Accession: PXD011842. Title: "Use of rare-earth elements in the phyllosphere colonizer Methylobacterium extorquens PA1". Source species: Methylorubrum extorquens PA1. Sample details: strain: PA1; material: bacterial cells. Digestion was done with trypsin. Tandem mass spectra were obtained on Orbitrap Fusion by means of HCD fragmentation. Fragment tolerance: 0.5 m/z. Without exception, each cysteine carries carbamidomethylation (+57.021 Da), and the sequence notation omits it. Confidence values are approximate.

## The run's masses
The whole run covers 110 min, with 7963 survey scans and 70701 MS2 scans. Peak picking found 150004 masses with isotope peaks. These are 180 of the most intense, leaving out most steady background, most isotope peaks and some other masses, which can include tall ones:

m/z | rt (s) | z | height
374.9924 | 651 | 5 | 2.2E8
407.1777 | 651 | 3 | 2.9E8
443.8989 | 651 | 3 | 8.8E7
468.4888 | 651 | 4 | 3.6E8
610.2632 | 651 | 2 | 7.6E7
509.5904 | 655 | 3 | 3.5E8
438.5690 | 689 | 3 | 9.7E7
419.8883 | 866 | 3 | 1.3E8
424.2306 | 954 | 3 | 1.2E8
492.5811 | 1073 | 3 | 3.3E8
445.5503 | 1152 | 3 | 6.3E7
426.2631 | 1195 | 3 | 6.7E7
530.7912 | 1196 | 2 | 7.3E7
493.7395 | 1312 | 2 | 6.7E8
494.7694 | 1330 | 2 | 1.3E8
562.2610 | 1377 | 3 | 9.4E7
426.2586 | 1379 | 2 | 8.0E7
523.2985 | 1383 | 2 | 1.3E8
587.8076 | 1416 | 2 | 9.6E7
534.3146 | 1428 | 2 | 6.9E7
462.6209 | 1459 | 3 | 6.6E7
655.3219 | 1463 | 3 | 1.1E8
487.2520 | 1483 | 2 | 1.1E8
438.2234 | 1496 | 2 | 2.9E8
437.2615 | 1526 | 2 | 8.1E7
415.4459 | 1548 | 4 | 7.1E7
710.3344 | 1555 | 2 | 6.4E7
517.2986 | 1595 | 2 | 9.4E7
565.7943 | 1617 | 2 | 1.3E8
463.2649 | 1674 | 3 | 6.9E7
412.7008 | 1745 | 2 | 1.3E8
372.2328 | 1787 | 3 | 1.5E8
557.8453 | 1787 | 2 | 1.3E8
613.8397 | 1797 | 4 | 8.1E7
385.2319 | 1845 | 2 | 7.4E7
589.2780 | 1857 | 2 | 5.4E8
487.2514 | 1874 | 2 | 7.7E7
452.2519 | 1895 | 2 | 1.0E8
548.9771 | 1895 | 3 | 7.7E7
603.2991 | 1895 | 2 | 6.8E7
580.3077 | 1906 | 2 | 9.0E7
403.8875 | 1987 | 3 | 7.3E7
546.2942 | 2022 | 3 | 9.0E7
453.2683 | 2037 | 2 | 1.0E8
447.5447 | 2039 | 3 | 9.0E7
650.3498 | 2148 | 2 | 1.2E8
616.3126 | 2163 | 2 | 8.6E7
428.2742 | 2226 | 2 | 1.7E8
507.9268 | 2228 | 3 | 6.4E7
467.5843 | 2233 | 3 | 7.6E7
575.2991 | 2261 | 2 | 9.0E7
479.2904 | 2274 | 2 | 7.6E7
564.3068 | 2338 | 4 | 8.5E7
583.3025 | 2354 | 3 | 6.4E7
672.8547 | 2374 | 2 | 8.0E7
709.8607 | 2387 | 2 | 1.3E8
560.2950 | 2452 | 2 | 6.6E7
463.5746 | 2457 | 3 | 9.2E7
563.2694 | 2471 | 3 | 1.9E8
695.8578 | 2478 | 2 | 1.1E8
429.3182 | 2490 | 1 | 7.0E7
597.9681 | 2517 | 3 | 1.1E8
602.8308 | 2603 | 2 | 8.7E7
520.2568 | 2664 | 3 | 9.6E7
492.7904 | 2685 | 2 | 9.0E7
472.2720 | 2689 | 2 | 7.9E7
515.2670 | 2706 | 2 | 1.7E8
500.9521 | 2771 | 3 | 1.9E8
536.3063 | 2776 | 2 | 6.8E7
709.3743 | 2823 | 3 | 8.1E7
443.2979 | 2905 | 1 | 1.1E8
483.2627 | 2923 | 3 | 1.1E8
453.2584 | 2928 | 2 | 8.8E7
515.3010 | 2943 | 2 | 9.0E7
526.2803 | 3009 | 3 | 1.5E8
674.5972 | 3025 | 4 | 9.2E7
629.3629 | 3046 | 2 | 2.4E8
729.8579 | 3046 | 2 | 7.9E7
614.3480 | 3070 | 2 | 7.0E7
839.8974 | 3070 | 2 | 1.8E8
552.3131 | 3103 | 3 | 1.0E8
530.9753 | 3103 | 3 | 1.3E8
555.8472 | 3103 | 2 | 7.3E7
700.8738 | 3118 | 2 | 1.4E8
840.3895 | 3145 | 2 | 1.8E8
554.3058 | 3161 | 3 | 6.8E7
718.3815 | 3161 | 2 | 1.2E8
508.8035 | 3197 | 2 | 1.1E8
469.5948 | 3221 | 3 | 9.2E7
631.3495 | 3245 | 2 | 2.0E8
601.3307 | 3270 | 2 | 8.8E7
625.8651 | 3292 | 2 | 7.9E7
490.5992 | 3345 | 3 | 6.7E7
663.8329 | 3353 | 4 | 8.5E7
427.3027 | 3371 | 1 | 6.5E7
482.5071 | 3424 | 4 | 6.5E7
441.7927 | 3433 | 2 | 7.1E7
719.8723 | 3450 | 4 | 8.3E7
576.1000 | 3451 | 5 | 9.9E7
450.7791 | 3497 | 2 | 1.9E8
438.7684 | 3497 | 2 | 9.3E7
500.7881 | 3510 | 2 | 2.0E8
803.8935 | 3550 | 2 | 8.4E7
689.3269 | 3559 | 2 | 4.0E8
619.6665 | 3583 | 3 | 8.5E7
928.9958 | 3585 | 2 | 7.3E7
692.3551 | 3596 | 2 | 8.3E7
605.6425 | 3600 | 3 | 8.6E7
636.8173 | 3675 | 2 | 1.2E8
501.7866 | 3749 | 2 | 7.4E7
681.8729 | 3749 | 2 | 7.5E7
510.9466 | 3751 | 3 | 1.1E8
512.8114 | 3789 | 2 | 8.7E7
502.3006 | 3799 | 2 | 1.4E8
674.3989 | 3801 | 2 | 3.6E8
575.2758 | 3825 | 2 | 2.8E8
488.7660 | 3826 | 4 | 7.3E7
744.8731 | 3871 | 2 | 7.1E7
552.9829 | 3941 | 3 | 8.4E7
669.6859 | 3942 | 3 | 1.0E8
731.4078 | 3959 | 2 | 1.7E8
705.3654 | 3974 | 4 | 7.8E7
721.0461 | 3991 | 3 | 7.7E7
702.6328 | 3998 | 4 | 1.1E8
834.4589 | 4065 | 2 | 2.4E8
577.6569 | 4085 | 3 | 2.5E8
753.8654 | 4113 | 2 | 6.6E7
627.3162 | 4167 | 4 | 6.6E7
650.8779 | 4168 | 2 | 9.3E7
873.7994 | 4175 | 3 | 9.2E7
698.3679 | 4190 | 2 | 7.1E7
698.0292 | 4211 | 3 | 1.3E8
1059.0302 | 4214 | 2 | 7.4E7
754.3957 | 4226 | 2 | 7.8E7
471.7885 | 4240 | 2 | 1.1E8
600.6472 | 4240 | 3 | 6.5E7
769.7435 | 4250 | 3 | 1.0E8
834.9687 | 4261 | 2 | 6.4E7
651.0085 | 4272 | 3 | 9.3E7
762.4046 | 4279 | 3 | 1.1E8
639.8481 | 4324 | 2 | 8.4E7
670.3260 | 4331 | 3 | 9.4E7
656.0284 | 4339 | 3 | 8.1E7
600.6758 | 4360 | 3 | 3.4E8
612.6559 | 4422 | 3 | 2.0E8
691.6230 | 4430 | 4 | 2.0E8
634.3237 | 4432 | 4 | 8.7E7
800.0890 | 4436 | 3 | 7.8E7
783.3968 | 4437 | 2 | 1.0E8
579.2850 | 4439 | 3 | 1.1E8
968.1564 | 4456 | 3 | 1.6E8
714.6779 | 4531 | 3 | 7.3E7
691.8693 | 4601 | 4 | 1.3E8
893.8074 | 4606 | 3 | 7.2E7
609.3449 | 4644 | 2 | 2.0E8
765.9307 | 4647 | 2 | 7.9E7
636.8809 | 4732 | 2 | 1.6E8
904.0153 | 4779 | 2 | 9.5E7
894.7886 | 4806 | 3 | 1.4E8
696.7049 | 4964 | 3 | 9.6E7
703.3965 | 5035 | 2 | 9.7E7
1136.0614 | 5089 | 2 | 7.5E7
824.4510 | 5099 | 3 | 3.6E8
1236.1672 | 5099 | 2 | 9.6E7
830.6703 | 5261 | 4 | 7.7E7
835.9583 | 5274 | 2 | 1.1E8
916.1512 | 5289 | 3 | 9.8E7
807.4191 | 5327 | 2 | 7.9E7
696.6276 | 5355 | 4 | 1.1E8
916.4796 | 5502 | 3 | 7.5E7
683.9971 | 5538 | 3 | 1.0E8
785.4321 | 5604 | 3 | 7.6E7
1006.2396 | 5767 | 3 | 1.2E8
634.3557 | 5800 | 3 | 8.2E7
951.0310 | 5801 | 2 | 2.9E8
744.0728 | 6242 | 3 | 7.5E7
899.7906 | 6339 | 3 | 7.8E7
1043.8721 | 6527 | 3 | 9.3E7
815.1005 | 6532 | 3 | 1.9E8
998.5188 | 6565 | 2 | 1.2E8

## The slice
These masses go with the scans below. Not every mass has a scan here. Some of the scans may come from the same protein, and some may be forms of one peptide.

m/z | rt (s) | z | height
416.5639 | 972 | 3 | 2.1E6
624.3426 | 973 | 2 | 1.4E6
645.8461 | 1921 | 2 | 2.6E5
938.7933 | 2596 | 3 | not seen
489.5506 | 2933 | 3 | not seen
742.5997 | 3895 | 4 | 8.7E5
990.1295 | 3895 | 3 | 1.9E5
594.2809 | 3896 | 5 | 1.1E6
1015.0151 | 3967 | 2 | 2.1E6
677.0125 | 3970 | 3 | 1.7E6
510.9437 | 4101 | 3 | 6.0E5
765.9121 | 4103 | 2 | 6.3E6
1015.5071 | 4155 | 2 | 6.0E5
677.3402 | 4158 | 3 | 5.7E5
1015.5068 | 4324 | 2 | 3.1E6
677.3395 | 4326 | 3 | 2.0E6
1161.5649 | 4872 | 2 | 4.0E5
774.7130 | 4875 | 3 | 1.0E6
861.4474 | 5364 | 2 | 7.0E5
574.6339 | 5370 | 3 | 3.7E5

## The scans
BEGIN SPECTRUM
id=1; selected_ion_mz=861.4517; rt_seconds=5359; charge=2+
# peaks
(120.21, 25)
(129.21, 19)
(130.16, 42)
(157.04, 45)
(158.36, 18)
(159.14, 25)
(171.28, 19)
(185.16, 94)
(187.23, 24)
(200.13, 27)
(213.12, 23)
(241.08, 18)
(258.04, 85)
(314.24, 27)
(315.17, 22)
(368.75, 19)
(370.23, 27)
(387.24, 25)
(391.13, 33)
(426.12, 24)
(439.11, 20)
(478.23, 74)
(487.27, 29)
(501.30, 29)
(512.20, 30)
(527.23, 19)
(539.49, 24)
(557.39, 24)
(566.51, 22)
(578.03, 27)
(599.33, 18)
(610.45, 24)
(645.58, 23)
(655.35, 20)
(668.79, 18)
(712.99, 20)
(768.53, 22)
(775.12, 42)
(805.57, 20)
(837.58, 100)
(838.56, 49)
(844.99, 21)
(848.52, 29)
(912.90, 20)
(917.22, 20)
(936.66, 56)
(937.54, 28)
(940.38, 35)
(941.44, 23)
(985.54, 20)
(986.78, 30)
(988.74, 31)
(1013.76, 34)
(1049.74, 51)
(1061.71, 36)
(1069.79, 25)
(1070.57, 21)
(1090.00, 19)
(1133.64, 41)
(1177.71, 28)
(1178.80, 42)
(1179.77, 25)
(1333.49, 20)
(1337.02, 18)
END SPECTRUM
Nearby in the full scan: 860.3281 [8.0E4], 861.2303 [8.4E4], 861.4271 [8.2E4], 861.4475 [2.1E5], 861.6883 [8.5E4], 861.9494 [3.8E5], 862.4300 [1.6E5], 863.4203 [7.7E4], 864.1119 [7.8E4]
Best candidate: WAEGTGALVFLVSSER
Match confidence: 90%
Fragment matches: y7 837.58 | b2 258.04 | y4 478.23 | y8 936.66 | y9 1049.74 | y7 13C 838.56 | y1-H2O 157.04 | y3 391.13 | y11 1177.71 | y8 13C 937.54 | b3 387.24 | immonium F 120.21 | b4-H2O 426.12 | y15++ or b8-H2O 768.53 | b7-H2O 655.35 | b5-H2O 527.23

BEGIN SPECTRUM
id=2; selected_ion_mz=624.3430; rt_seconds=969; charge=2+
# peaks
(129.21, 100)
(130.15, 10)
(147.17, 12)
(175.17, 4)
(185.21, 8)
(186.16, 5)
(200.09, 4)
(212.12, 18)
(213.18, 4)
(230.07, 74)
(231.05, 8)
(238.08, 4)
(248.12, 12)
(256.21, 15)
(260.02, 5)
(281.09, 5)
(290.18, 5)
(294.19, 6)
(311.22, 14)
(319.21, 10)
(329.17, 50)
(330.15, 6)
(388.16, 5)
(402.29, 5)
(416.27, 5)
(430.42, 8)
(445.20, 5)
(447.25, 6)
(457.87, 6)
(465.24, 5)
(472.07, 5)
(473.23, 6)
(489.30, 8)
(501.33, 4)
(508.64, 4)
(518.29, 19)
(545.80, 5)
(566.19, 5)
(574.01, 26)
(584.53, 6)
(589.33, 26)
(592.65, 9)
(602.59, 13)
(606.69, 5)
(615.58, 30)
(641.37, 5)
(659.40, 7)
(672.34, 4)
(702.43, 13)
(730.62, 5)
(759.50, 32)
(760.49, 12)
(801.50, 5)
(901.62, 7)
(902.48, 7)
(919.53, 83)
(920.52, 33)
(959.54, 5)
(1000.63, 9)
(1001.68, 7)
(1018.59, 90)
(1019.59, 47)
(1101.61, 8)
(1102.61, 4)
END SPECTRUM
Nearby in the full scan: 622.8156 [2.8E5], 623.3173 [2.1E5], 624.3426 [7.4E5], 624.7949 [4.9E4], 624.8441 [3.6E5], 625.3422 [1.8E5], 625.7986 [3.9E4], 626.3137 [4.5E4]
Best candidate: TKVCGIAAQATK
Match confidence: 99%
Fragment matches: y1-H2O 129.21 | y10 1018.59 | y9 919.53 | b2 230.07 | b3 329.17 | y10 13C 1019.59 | y9 13C 920.52 | y8 759.50 | p-H2O++ 615.58 | y11++ 574.01 | y6 589.33 | y5 518.29 | b2-H2O 212.12 | b3-H2O 311.22 | y7 702.43 | y2 248.12 | y8 13C 760.49 | y1 147.17 | y3 319.21 | b10 1000.63 | b11 1101.61 | b4 489.30 | b6 659.40 | b10 13C 1001.68 | y4 447.25 | b6-H2O 641.37 | b8 801.50 | b11 13C 1102.61

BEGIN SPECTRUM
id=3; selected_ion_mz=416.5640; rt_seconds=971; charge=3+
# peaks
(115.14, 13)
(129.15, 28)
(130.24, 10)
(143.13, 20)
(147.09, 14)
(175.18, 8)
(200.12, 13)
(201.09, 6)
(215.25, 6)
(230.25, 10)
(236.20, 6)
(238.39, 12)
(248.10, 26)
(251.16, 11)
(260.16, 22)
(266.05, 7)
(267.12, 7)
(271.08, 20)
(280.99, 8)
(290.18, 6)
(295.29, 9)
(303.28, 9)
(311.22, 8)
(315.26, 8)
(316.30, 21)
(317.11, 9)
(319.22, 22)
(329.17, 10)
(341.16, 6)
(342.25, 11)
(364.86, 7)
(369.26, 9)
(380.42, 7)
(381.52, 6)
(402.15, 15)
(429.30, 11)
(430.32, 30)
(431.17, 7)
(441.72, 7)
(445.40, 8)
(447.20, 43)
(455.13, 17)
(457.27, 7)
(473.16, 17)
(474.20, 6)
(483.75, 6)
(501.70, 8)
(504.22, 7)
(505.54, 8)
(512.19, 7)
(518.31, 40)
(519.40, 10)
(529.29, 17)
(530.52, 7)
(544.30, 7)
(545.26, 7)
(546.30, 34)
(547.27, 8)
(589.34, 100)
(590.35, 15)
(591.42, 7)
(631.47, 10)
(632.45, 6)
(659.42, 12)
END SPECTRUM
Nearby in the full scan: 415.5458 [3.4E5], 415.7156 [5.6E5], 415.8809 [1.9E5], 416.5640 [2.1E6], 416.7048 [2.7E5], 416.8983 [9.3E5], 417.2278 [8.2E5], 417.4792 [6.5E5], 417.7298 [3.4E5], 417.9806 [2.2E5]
The same neutral mass as scan 2, in a different charge state and at about the same time. Shared peaks include scan 2's b3, b6, y1, y2, y3, y4, y5 and y6.
Best candidate: TKVCGIAAQATK
Match confidence: 99%
Fragment matches: y6 589.34 | y4 447.20 | y5 518.31 | b5 546.30 | y1-H2O 129.15 | y2 248.10 | y3 319.22 | b5-NH3 529.29 | y6 13C 590.35 | y1 147.09 | b6 659.42 | y4-H2O 429.30 | y5 13C 519.40 | b2 or y2-H2O 230.25 | b3 329.17 | y6++ 295.29 | b5 13C 547.27 | b3-H2O 311.22 | y8++ 380.42

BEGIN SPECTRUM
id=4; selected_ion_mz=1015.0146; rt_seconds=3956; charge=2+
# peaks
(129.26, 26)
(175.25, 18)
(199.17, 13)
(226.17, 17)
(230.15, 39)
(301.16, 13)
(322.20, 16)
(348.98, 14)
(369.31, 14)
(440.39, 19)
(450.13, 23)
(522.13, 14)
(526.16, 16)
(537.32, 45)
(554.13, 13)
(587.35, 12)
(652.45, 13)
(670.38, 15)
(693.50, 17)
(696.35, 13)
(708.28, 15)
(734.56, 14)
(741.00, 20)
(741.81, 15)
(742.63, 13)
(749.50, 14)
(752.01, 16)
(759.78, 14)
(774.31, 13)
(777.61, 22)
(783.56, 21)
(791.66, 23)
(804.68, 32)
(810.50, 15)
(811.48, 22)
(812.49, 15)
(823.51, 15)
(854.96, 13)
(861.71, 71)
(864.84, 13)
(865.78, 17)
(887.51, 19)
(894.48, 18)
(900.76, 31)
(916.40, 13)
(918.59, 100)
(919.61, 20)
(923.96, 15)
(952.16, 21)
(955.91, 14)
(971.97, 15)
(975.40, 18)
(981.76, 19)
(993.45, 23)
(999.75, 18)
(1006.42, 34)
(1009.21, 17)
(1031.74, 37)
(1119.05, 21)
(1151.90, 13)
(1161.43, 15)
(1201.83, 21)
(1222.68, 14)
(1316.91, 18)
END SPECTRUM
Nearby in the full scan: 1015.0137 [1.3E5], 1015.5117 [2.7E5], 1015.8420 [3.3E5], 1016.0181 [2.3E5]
Best candidate: TQAQNGGGGGGLLGGPGLSGAFR
Match confidence: 99%
Fragment matches: y10 918.59 | y9 861.71 | y5 537.32 | b2 230.15 | y11 1031.74 | p-H2O++ 1006.42 | y8 804.68 | y21++ 900.76 | y4 450.13 | b10-NH3 811.48 | y13 1201.83 | y10 13C 919.61 | y1 175.25 | y2 322.20 | b10-NH3 13C 812.49 | b10-H2O 810.50 | b3 301.16 | b8-H2O 696.35

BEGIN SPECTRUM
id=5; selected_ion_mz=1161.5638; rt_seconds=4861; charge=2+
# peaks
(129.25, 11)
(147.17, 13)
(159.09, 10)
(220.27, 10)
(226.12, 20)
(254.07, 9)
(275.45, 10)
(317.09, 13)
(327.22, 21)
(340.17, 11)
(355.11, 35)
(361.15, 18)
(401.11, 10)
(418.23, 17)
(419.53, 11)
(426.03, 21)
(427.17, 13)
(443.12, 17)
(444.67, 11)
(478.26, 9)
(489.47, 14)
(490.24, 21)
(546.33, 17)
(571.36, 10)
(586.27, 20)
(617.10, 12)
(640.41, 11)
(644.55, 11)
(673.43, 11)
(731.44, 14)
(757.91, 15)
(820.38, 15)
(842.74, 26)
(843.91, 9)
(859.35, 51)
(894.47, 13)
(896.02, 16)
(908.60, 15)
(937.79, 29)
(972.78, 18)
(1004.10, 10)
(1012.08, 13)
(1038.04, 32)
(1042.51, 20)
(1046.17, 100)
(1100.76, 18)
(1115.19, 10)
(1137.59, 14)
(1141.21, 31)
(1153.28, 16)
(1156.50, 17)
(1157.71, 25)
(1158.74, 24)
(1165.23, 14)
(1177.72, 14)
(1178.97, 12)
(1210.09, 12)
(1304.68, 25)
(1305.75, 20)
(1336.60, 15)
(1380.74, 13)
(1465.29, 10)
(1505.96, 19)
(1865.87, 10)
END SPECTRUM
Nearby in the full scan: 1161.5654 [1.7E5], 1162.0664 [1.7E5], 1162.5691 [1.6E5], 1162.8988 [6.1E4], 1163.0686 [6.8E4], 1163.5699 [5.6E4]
Best candidate: MTPQEACSLFGQLQANGATGIK
Match confidence: 99%
Fragment matches: y9 859.35 | y13 1304.68 | y12 1157.71 | y13 13C 1305.75 | y11 1100.76 | y10 972.78 | y6 546.33 | y4 418.23 | y5 489.47 | a10 1137.59 | y8 731.44 | y3 317.09 | y1 147.17 | y1-H2O 129.25 | b6-H2O 640.41

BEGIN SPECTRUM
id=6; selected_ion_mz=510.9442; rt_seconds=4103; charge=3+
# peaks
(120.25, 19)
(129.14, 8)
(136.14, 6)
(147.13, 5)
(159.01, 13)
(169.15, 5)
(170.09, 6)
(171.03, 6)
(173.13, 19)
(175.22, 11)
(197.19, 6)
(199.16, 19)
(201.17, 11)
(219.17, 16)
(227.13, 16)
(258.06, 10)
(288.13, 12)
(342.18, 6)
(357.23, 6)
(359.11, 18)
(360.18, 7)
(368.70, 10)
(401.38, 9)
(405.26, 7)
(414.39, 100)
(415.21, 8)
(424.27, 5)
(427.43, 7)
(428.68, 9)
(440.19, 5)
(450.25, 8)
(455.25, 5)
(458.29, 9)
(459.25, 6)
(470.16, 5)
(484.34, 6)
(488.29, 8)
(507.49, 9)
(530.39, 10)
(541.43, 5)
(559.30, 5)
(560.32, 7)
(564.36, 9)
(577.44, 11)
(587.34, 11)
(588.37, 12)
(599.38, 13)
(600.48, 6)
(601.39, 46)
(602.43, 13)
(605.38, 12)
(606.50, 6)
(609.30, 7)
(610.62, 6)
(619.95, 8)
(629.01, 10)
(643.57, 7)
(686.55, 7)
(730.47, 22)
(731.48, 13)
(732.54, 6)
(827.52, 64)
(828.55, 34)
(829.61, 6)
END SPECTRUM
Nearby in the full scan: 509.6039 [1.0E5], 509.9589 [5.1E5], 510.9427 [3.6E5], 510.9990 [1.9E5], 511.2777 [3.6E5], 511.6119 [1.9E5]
Best candidate: VFTGEAVPEAELLR
Match confidence: 99%
Fragment matches: y7++ 414.39 | y7 827.52 | y5 601.39 | y7 13C 828.55 | y6 730.47 | immonium F 120.25 | a2 219.17 | y5 13C 602.43 | y6 13C 731.48 | b6 605.38 | y2 288.13 | y3++ 201.17 | b6-H2O 587.34 | y1 175.22 | y4 530.39 | y3 401.38 | b4 405.26 | b6 13C 606.50

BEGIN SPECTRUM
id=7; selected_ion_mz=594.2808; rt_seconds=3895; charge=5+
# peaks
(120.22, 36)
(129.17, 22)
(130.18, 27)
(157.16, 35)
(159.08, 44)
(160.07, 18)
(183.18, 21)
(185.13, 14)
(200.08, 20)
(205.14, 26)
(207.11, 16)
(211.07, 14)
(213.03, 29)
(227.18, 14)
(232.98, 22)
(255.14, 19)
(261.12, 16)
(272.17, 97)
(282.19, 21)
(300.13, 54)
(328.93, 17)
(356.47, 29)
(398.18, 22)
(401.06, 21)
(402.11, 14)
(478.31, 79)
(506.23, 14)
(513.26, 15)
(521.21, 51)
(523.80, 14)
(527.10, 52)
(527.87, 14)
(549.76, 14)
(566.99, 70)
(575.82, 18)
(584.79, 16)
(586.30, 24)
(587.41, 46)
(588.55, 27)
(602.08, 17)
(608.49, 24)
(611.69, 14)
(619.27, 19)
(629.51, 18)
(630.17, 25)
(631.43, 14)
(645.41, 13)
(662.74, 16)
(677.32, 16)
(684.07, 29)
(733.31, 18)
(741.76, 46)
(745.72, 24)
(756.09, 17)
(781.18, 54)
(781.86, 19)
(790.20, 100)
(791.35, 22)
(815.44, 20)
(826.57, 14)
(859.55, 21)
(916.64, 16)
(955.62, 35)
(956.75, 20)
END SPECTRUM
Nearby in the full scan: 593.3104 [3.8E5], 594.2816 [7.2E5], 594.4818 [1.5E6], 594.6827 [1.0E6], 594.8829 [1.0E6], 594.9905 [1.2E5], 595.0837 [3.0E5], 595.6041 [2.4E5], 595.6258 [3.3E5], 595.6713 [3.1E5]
Best candidate: WITANKEWCSIPDSFSEGFKADHNK
Match confidence: 99%
Fragment matches: y14++ 790.20 | a2 272.17 | y10++ 566.99 | b2 300.13 | y14+++ 527.10 | y13++ 741.76 | immonium W 159.08 | immonium F 120.22 | y12++ 684.07 | b5 586.30 | y3 398.18 | y1-H2O 129.17 | y7 859.55 | b3 401.06 | b2-H2O 282.19 | y8 916.64 | y2 261.12 | y4 513.26

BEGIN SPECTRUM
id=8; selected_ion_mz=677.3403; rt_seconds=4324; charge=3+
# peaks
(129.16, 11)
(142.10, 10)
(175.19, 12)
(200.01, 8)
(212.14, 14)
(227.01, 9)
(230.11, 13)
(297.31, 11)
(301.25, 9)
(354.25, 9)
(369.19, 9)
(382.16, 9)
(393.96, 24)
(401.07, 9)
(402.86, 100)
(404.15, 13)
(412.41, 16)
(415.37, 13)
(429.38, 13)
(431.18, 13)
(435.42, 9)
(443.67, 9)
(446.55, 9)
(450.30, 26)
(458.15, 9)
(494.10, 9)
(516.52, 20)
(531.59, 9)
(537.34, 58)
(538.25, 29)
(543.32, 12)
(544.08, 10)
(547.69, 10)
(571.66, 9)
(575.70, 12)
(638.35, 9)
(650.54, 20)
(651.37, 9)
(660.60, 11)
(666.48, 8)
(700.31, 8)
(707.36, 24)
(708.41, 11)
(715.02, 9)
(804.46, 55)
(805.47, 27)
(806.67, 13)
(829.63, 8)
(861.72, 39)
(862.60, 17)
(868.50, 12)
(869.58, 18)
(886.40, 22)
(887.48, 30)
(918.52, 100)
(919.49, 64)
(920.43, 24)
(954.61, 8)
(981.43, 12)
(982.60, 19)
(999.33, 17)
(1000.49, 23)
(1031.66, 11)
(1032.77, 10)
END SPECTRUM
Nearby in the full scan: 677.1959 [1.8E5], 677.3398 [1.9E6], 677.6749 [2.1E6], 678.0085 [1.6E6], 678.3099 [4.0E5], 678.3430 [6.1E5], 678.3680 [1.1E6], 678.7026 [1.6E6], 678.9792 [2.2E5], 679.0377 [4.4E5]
Relative to scan 4, this peptide measures about 0.98 Da heavier. Shared peaks include scan 4's b2, y1, y4, y5, y8, y9, y10 and y11.
Best candidate: TQAQN[Deamidated]GGGGGGLLGGPGLSGAFR
Match confidence: 85%
Other possibilities: something else 15%
Fragment matches: y10 918.52 | y8++ 402.86 | y10 13C 919.49 | y5 537.34 | y8 804.46 | y9 861.72 | y8 13C 805.47 | y4 450.30 | y7 707.36 | b11 886.40 | y11++ 516.52 | y6 650.54 | y9 13C 862.60 | b2-H2O 212.14 | b2 230.11 | b4 429.38 | y1 175.19 | b12-H2O 981.43 | y7 13C 708.41 | y11 1031.66 | b11++ 443.67 | y7++ 354.25 | y6 13C 651.37

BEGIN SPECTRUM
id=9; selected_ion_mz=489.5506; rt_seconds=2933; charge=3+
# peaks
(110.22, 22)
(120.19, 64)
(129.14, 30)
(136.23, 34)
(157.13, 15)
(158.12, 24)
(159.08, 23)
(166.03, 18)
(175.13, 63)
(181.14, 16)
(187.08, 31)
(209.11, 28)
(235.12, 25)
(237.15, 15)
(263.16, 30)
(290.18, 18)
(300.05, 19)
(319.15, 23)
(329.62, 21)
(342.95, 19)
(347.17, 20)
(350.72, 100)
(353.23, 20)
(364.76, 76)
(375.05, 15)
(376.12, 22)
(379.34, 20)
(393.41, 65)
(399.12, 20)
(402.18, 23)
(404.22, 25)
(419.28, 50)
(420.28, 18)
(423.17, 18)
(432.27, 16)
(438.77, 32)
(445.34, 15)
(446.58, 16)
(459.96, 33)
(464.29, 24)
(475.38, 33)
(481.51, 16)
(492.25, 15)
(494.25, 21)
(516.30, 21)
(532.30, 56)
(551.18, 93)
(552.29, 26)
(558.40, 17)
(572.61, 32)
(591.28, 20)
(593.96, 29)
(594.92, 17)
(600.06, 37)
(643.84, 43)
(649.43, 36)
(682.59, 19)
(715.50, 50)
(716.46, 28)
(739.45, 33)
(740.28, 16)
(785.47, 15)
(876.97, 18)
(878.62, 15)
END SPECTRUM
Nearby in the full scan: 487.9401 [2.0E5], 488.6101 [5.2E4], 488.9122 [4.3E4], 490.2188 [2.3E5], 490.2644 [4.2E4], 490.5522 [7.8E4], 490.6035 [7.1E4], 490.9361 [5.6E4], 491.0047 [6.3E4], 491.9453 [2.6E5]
Best candidate: [Gln->pyro-Glu]-QGWHVHGMGGFDR
Match confidence: 99%
Fragment matches: y5 551.18 | b6++ 364.76 | b7++ or b11+++ 393.41 | immonium F 120.19 | y1 175.13 | y7 739.45 | y8++ 438.77 | y5 13C 552.29 | y1-NH3 158.12 | immonium H 110.22 | y4 494.25 | b5 591.28 | y2 290.18 | y7 13C 740.28 | b4 492.25 | y1-H2O 157.13 | b7 785.47

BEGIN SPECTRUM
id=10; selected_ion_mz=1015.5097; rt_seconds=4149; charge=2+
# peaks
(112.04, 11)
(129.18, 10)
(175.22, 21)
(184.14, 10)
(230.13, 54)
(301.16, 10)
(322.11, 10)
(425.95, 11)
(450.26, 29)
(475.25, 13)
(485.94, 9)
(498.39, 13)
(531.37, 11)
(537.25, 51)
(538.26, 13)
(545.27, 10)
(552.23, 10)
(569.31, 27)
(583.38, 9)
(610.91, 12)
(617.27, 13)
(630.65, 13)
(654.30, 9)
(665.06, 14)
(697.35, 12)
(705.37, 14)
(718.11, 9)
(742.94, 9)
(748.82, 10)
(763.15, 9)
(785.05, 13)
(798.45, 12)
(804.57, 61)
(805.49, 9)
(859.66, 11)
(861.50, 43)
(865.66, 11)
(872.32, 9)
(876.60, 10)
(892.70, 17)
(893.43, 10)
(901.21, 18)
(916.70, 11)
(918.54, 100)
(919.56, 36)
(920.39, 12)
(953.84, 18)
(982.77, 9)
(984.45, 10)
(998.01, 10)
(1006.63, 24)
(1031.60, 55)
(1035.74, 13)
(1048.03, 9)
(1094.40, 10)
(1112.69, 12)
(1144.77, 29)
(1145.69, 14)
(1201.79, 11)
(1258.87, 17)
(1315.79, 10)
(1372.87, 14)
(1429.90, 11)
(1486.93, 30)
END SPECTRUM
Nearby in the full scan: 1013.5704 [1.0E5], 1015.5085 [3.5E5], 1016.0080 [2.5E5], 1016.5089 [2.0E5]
Same neutral mass as scan 8, at another charge, but 3 min earlier. Shared peaks include that scan's b2, y1, y4, y5, y8, y9, y10 and y11.
Best candidate: TQAQN[Deamidated]GGGGGGLLGGPGLSGAFR
Match confidence: 90%
Fragment matches: y10 918.54 | y8 804.57 | y11 1031.60 | b2 230.13 | y5 537.25 | y9 861.50 | y10 13C 919.56 | y18 1486.93 | y4 450.26 | y12 1144.77 | p-H2O++ 1006.63 | y1 175.22 | y21++ 901.21 | y14 1258.87 | y16 1372.87 | y12 13C 1145.69 | y5 13C 538.26 | b8-H2O 697.35 | b13 1112.69 | y20++ 865.66 | y13 1201.79 | y17 1429.90 | b3 301.16 | y15 1315.79 | y2 322.11 | b6-H2O 583.38 | y8 13C 805.49

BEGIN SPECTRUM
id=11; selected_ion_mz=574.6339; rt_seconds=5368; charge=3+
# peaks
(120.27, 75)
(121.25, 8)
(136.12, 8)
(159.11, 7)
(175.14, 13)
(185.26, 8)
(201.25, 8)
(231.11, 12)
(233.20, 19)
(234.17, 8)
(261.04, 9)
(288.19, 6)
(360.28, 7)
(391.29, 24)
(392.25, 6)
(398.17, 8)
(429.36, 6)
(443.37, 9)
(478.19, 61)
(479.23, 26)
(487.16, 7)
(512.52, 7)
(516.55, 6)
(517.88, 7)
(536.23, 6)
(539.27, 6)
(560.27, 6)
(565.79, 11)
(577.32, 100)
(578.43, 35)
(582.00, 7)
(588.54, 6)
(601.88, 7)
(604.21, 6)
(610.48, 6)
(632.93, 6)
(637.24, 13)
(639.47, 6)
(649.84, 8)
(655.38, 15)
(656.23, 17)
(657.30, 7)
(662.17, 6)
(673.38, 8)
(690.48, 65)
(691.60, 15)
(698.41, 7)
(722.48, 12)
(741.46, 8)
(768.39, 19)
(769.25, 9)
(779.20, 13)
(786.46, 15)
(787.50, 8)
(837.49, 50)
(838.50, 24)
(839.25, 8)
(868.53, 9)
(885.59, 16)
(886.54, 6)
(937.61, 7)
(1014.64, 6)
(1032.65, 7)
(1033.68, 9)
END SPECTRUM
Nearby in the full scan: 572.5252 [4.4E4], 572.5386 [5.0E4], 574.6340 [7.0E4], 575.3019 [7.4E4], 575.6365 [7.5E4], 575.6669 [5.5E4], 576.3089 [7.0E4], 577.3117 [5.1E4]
Same neutral mass as scan 1, in a different charge state and at about the same time. Recurring here: scan 1's y3, y4 and y7.
Best candidate: WAEGTGALVFLVSSER
Match confidence: 99%
Fragment matches: y5 577.32 | immonium F 120.27 | y6 690.48 | y4 478.19 | y7 837.49 | y5 13C 578.43 | y4 13C 479.23 | y7 13C 838.50 | y3 391.29 | y15++ or b8-H2O 768.39 | b9 885.59 | b7-H2O 655.38 | b8 786.46 | y6 13C 691.60 | y1 175.14 | b9++ 443.37 | b7 673.38 | b8 13C 787.50 | y3 13C 392.25 | b10-H2O 1014.64 | b9 13C 886.54

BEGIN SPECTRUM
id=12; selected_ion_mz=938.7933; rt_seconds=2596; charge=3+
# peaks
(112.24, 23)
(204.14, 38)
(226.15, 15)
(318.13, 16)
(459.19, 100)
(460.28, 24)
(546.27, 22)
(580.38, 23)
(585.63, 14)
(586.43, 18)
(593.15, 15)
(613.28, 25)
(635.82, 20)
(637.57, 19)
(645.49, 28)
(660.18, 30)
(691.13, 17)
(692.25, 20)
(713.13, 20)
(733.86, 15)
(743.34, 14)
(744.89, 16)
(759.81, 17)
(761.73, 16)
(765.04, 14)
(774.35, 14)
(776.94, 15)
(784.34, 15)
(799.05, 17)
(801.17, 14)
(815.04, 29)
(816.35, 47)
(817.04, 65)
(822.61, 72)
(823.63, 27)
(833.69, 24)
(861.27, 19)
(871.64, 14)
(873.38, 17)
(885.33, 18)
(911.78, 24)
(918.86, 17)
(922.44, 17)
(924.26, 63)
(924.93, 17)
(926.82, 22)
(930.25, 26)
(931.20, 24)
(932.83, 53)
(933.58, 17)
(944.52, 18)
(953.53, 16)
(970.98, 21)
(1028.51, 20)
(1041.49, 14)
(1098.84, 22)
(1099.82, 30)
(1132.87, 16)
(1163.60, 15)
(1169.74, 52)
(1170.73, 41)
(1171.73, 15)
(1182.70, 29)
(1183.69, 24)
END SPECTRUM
Best candidate: unknown

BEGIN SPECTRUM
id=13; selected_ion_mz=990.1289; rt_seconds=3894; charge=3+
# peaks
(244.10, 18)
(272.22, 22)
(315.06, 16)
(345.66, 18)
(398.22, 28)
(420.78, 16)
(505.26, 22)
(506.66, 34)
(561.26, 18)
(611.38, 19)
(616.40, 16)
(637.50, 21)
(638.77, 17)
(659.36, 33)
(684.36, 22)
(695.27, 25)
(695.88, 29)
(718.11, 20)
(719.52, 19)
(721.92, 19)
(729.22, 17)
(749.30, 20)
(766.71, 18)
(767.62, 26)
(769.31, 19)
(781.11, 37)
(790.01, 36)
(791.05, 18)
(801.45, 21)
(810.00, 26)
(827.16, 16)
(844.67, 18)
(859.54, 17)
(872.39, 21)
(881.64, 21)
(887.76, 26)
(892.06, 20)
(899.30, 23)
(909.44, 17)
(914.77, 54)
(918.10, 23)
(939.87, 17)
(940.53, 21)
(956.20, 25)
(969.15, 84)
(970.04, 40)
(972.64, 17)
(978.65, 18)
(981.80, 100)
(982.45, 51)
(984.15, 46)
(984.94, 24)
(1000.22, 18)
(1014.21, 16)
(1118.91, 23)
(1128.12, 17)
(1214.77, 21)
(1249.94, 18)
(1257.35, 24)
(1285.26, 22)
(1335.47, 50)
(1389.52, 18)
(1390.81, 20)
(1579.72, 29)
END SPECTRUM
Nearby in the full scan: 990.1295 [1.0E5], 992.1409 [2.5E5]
Best candidate: no peptide assigned

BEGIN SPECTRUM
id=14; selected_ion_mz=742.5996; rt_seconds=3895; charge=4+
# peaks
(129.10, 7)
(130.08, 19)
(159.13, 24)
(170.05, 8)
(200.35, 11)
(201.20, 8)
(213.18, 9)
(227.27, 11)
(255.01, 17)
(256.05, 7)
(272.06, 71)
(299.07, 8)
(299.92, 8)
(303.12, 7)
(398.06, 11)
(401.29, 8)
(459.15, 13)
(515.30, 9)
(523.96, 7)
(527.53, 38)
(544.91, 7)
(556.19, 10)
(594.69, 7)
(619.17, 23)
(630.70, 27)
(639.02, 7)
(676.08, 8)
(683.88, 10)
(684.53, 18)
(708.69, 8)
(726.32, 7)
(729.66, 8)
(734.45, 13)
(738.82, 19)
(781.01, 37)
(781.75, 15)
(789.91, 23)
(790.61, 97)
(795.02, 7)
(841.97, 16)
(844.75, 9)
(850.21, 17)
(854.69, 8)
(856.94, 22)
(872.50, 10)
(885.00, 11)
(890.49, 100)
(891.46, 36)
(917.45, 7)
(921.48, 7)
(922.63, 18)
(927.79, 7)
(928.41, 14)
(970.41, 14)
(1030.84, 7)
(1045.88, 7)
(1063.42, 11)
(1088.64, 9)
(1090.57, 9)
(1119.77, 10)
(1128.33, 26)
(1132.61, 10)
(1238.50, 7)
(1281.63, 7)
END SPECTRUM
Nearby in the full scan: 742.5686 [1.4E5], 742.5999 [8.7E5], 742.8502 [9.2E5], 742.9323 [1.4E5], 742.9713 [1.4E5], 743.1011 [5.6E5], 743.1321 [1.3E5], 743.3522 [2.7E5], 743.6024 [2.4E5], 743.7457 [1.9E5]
Same neutral mass as scan 7, in a different charge state and at about the same time. Shared peaks include scan 7's b3, y3, y12++ and y14++.
Best candidate: WITANKEWCSIPDSFSEGFKADHNK
Match confidence: 99%
Fragment matches: a2 272.06 | y14-H2O++ 781.01 | b19++ 1128.33 | immonium W 159.13 | y14++ 789.91 | y1-NH3 130.08 | y17++ 970.41 | y18++ 1063.42 | y3 398.06 | y10 1132.61 | y12++ 683.88 | b8++ 515.30 | b14++ 844.75 | b3 401.29 | y1-H2O 129.10 | b18-H2O++ 1045.88 | y24+++ 927.79 | y20+++ 795.02 | b10++ 639.02

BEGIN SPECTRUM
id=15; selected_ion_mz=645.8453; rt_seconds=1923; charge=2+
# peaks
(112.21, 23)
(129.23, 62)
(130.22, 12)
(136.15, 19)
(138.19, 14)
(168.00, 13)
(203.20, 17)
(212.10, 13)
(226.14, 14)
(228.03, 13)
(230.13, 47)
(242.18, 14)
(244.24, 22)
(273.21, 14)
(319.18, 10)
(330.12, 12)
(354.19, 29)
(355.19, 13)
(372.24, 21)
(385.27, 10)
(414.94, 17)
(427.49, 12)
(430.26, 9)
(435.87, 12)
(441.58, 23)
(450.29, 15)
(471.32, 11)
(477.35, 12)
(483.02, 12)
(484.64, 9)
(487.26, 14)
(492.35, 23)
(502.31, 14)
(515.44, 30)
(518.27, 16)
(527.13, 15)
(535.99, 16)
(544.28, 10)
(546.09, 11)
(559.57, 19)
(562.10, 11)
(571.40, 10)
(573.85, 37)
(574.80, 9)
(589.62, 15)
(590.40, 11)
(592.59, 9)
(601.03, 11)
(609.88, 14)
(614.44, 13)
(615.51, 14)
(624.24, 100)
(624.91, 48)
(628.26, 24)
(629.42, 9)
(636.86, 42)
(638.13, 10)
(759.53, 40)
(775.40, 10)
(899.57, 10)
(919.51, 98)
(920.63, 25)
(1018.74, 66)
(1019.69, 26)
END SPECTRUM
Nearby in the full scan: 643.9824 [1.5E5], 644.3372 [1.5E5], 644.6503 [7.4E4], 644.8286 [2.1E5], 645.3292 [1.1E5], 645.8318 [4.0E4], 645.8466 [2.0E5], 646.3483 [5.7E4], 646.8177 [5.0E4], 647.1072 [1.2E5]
Against scan 2, the neutral mass is about 43.00 Da heavier. Shared peaks include that scan's y3, y5, y8, y9, y10 and y11++. Shifted by that mass: scan 2's b2 to 273.21, b3 to 372.24.
Best candidate: [Carbamyl]-TKVCGIAAQATK
Match confidence: 65%
Other possibilities: TK[Carbamyl]VCGIAAQATK 10%; something else 25%
Positional isomers that this scan does not fully resolve.
Fragment matches, assuming the first: y9 919.51 | y10 1018.74 | y1-H2O 129.23 | p-H2O++ 636.86 | y8 759.53 | y11++ 573.85 | b3-H2O 354.19 | y10 13C 1019.69 | y9 13C 920.63 | b3 372.24 | y5 518.27 | b2 273.21 | y3 319.18 | b5-H2O or y6-H2O 571.40 | y4-NH3 430.26

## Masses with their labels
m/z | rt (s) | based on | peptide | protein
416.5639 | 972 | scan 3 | TKVCGIAAQATK | Uncharacterized protein (A0A1S1NKF1)
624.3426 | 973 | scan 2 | TKVCGIAAQATK | Uncharacterized protein (A0A1S1NKF1)
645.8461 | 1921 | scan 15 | [Carbamyl]-TKVCGIAAQATK (uncertain) | Uncharacterized protein (A0A1S1NKF1), if the peptide is right
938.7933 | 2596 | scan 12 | unknown | -
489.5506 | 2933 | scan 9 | [Gln->pyro-Glu]-QGWHVHGMGGFDR | Nitroreductase family protein (A0AAX3WDR6)
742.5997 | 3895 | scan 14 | WITANKEWCSIPDSFSEGFKADHNK | Uncharacterized protein (A0A1S1NKF1)
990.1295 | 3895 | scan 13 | unknown | -
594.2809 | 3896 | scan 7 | WITANKEWCSIPDSFSEGFKADHNK | Uncharacterized protein (A0A1S1NKF1)
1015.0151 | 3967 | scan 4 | TQAQNGGGGGGLLGGPGLSGAFR | Uncharacterized protein (A0A1S1NKF1)
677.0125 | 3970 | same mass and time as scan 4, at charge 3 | TQAQNGGGGGGLLGGPGLSGAFR | Uncharacterized protein (A0A1S1NKF1)
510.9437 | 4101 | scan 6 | VFTGEAVPEAELLR | Nitroreductase family protein (A0AAX3WDR6)
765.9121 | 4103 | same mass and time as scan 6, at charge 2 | VFTGEAVPEAELLR | Nitroreductase family protein (A0AAX3WDR6)
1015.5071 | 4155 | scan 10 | TQAQN[Deamidated]GGGGGGLLGGPGLSGAFR | Uncharacterized protein (A0A1S1NKF1)
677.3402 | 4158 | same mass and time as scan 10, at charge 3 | TQAQN[Deamidated]GGGGGGLLGGPGLSGAFR | Uncharacterized protein (A0A1S1NKF1)
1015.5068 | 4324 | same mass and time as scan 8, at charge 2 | TQAQN[Deamidated]GGGGGGLLGGPGLSGAFR | Uncharacterized protein (A0A1S1NKF1)
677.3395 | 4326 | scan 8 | TQAQN[Deamidated]GGGGGGLLGGPGLSGAFR | Uncharacterized protein (A0A1S1NKF1)
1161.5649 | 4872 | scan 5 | MTPQEACSLFGQLQANGATGIK | Uncharacterized protein (A0A1S1NKF1)
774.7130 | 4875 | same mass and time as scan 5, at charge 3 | MTPQEACSLFGQLQANGATGIK | Uncharacterized protein (A0A1S1NKF1)
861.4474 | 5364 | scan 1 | WAEGTGALVFLVSSER | Nitroreductase family protein (A0AAX3WDR6)
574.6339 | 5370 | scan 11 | WAEGTGALVFLVSSER | Nitroreductase family protein (A0AAX3WDR6)

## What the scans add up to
- Scans 1, 6, 9 and 11: 3 peptides of Nitroreductase family protein (KEC54_25515, A0AAX3WDR6, Methylorubrum extorquens). These scans cover residues 29-42, 85-100 and 131-143 of its 203 residues.
- Scans 2, 3, 4, 5, 7, 8, 10 and 14: 4 peptides of Uncharacterized protein (BK022_27555, A0A1S1NKF1, Methylorubrum extorquens). These scans cover residues 102-148, 154-165 and 172-194 of its 200 residues. Scan 15 may belong here too.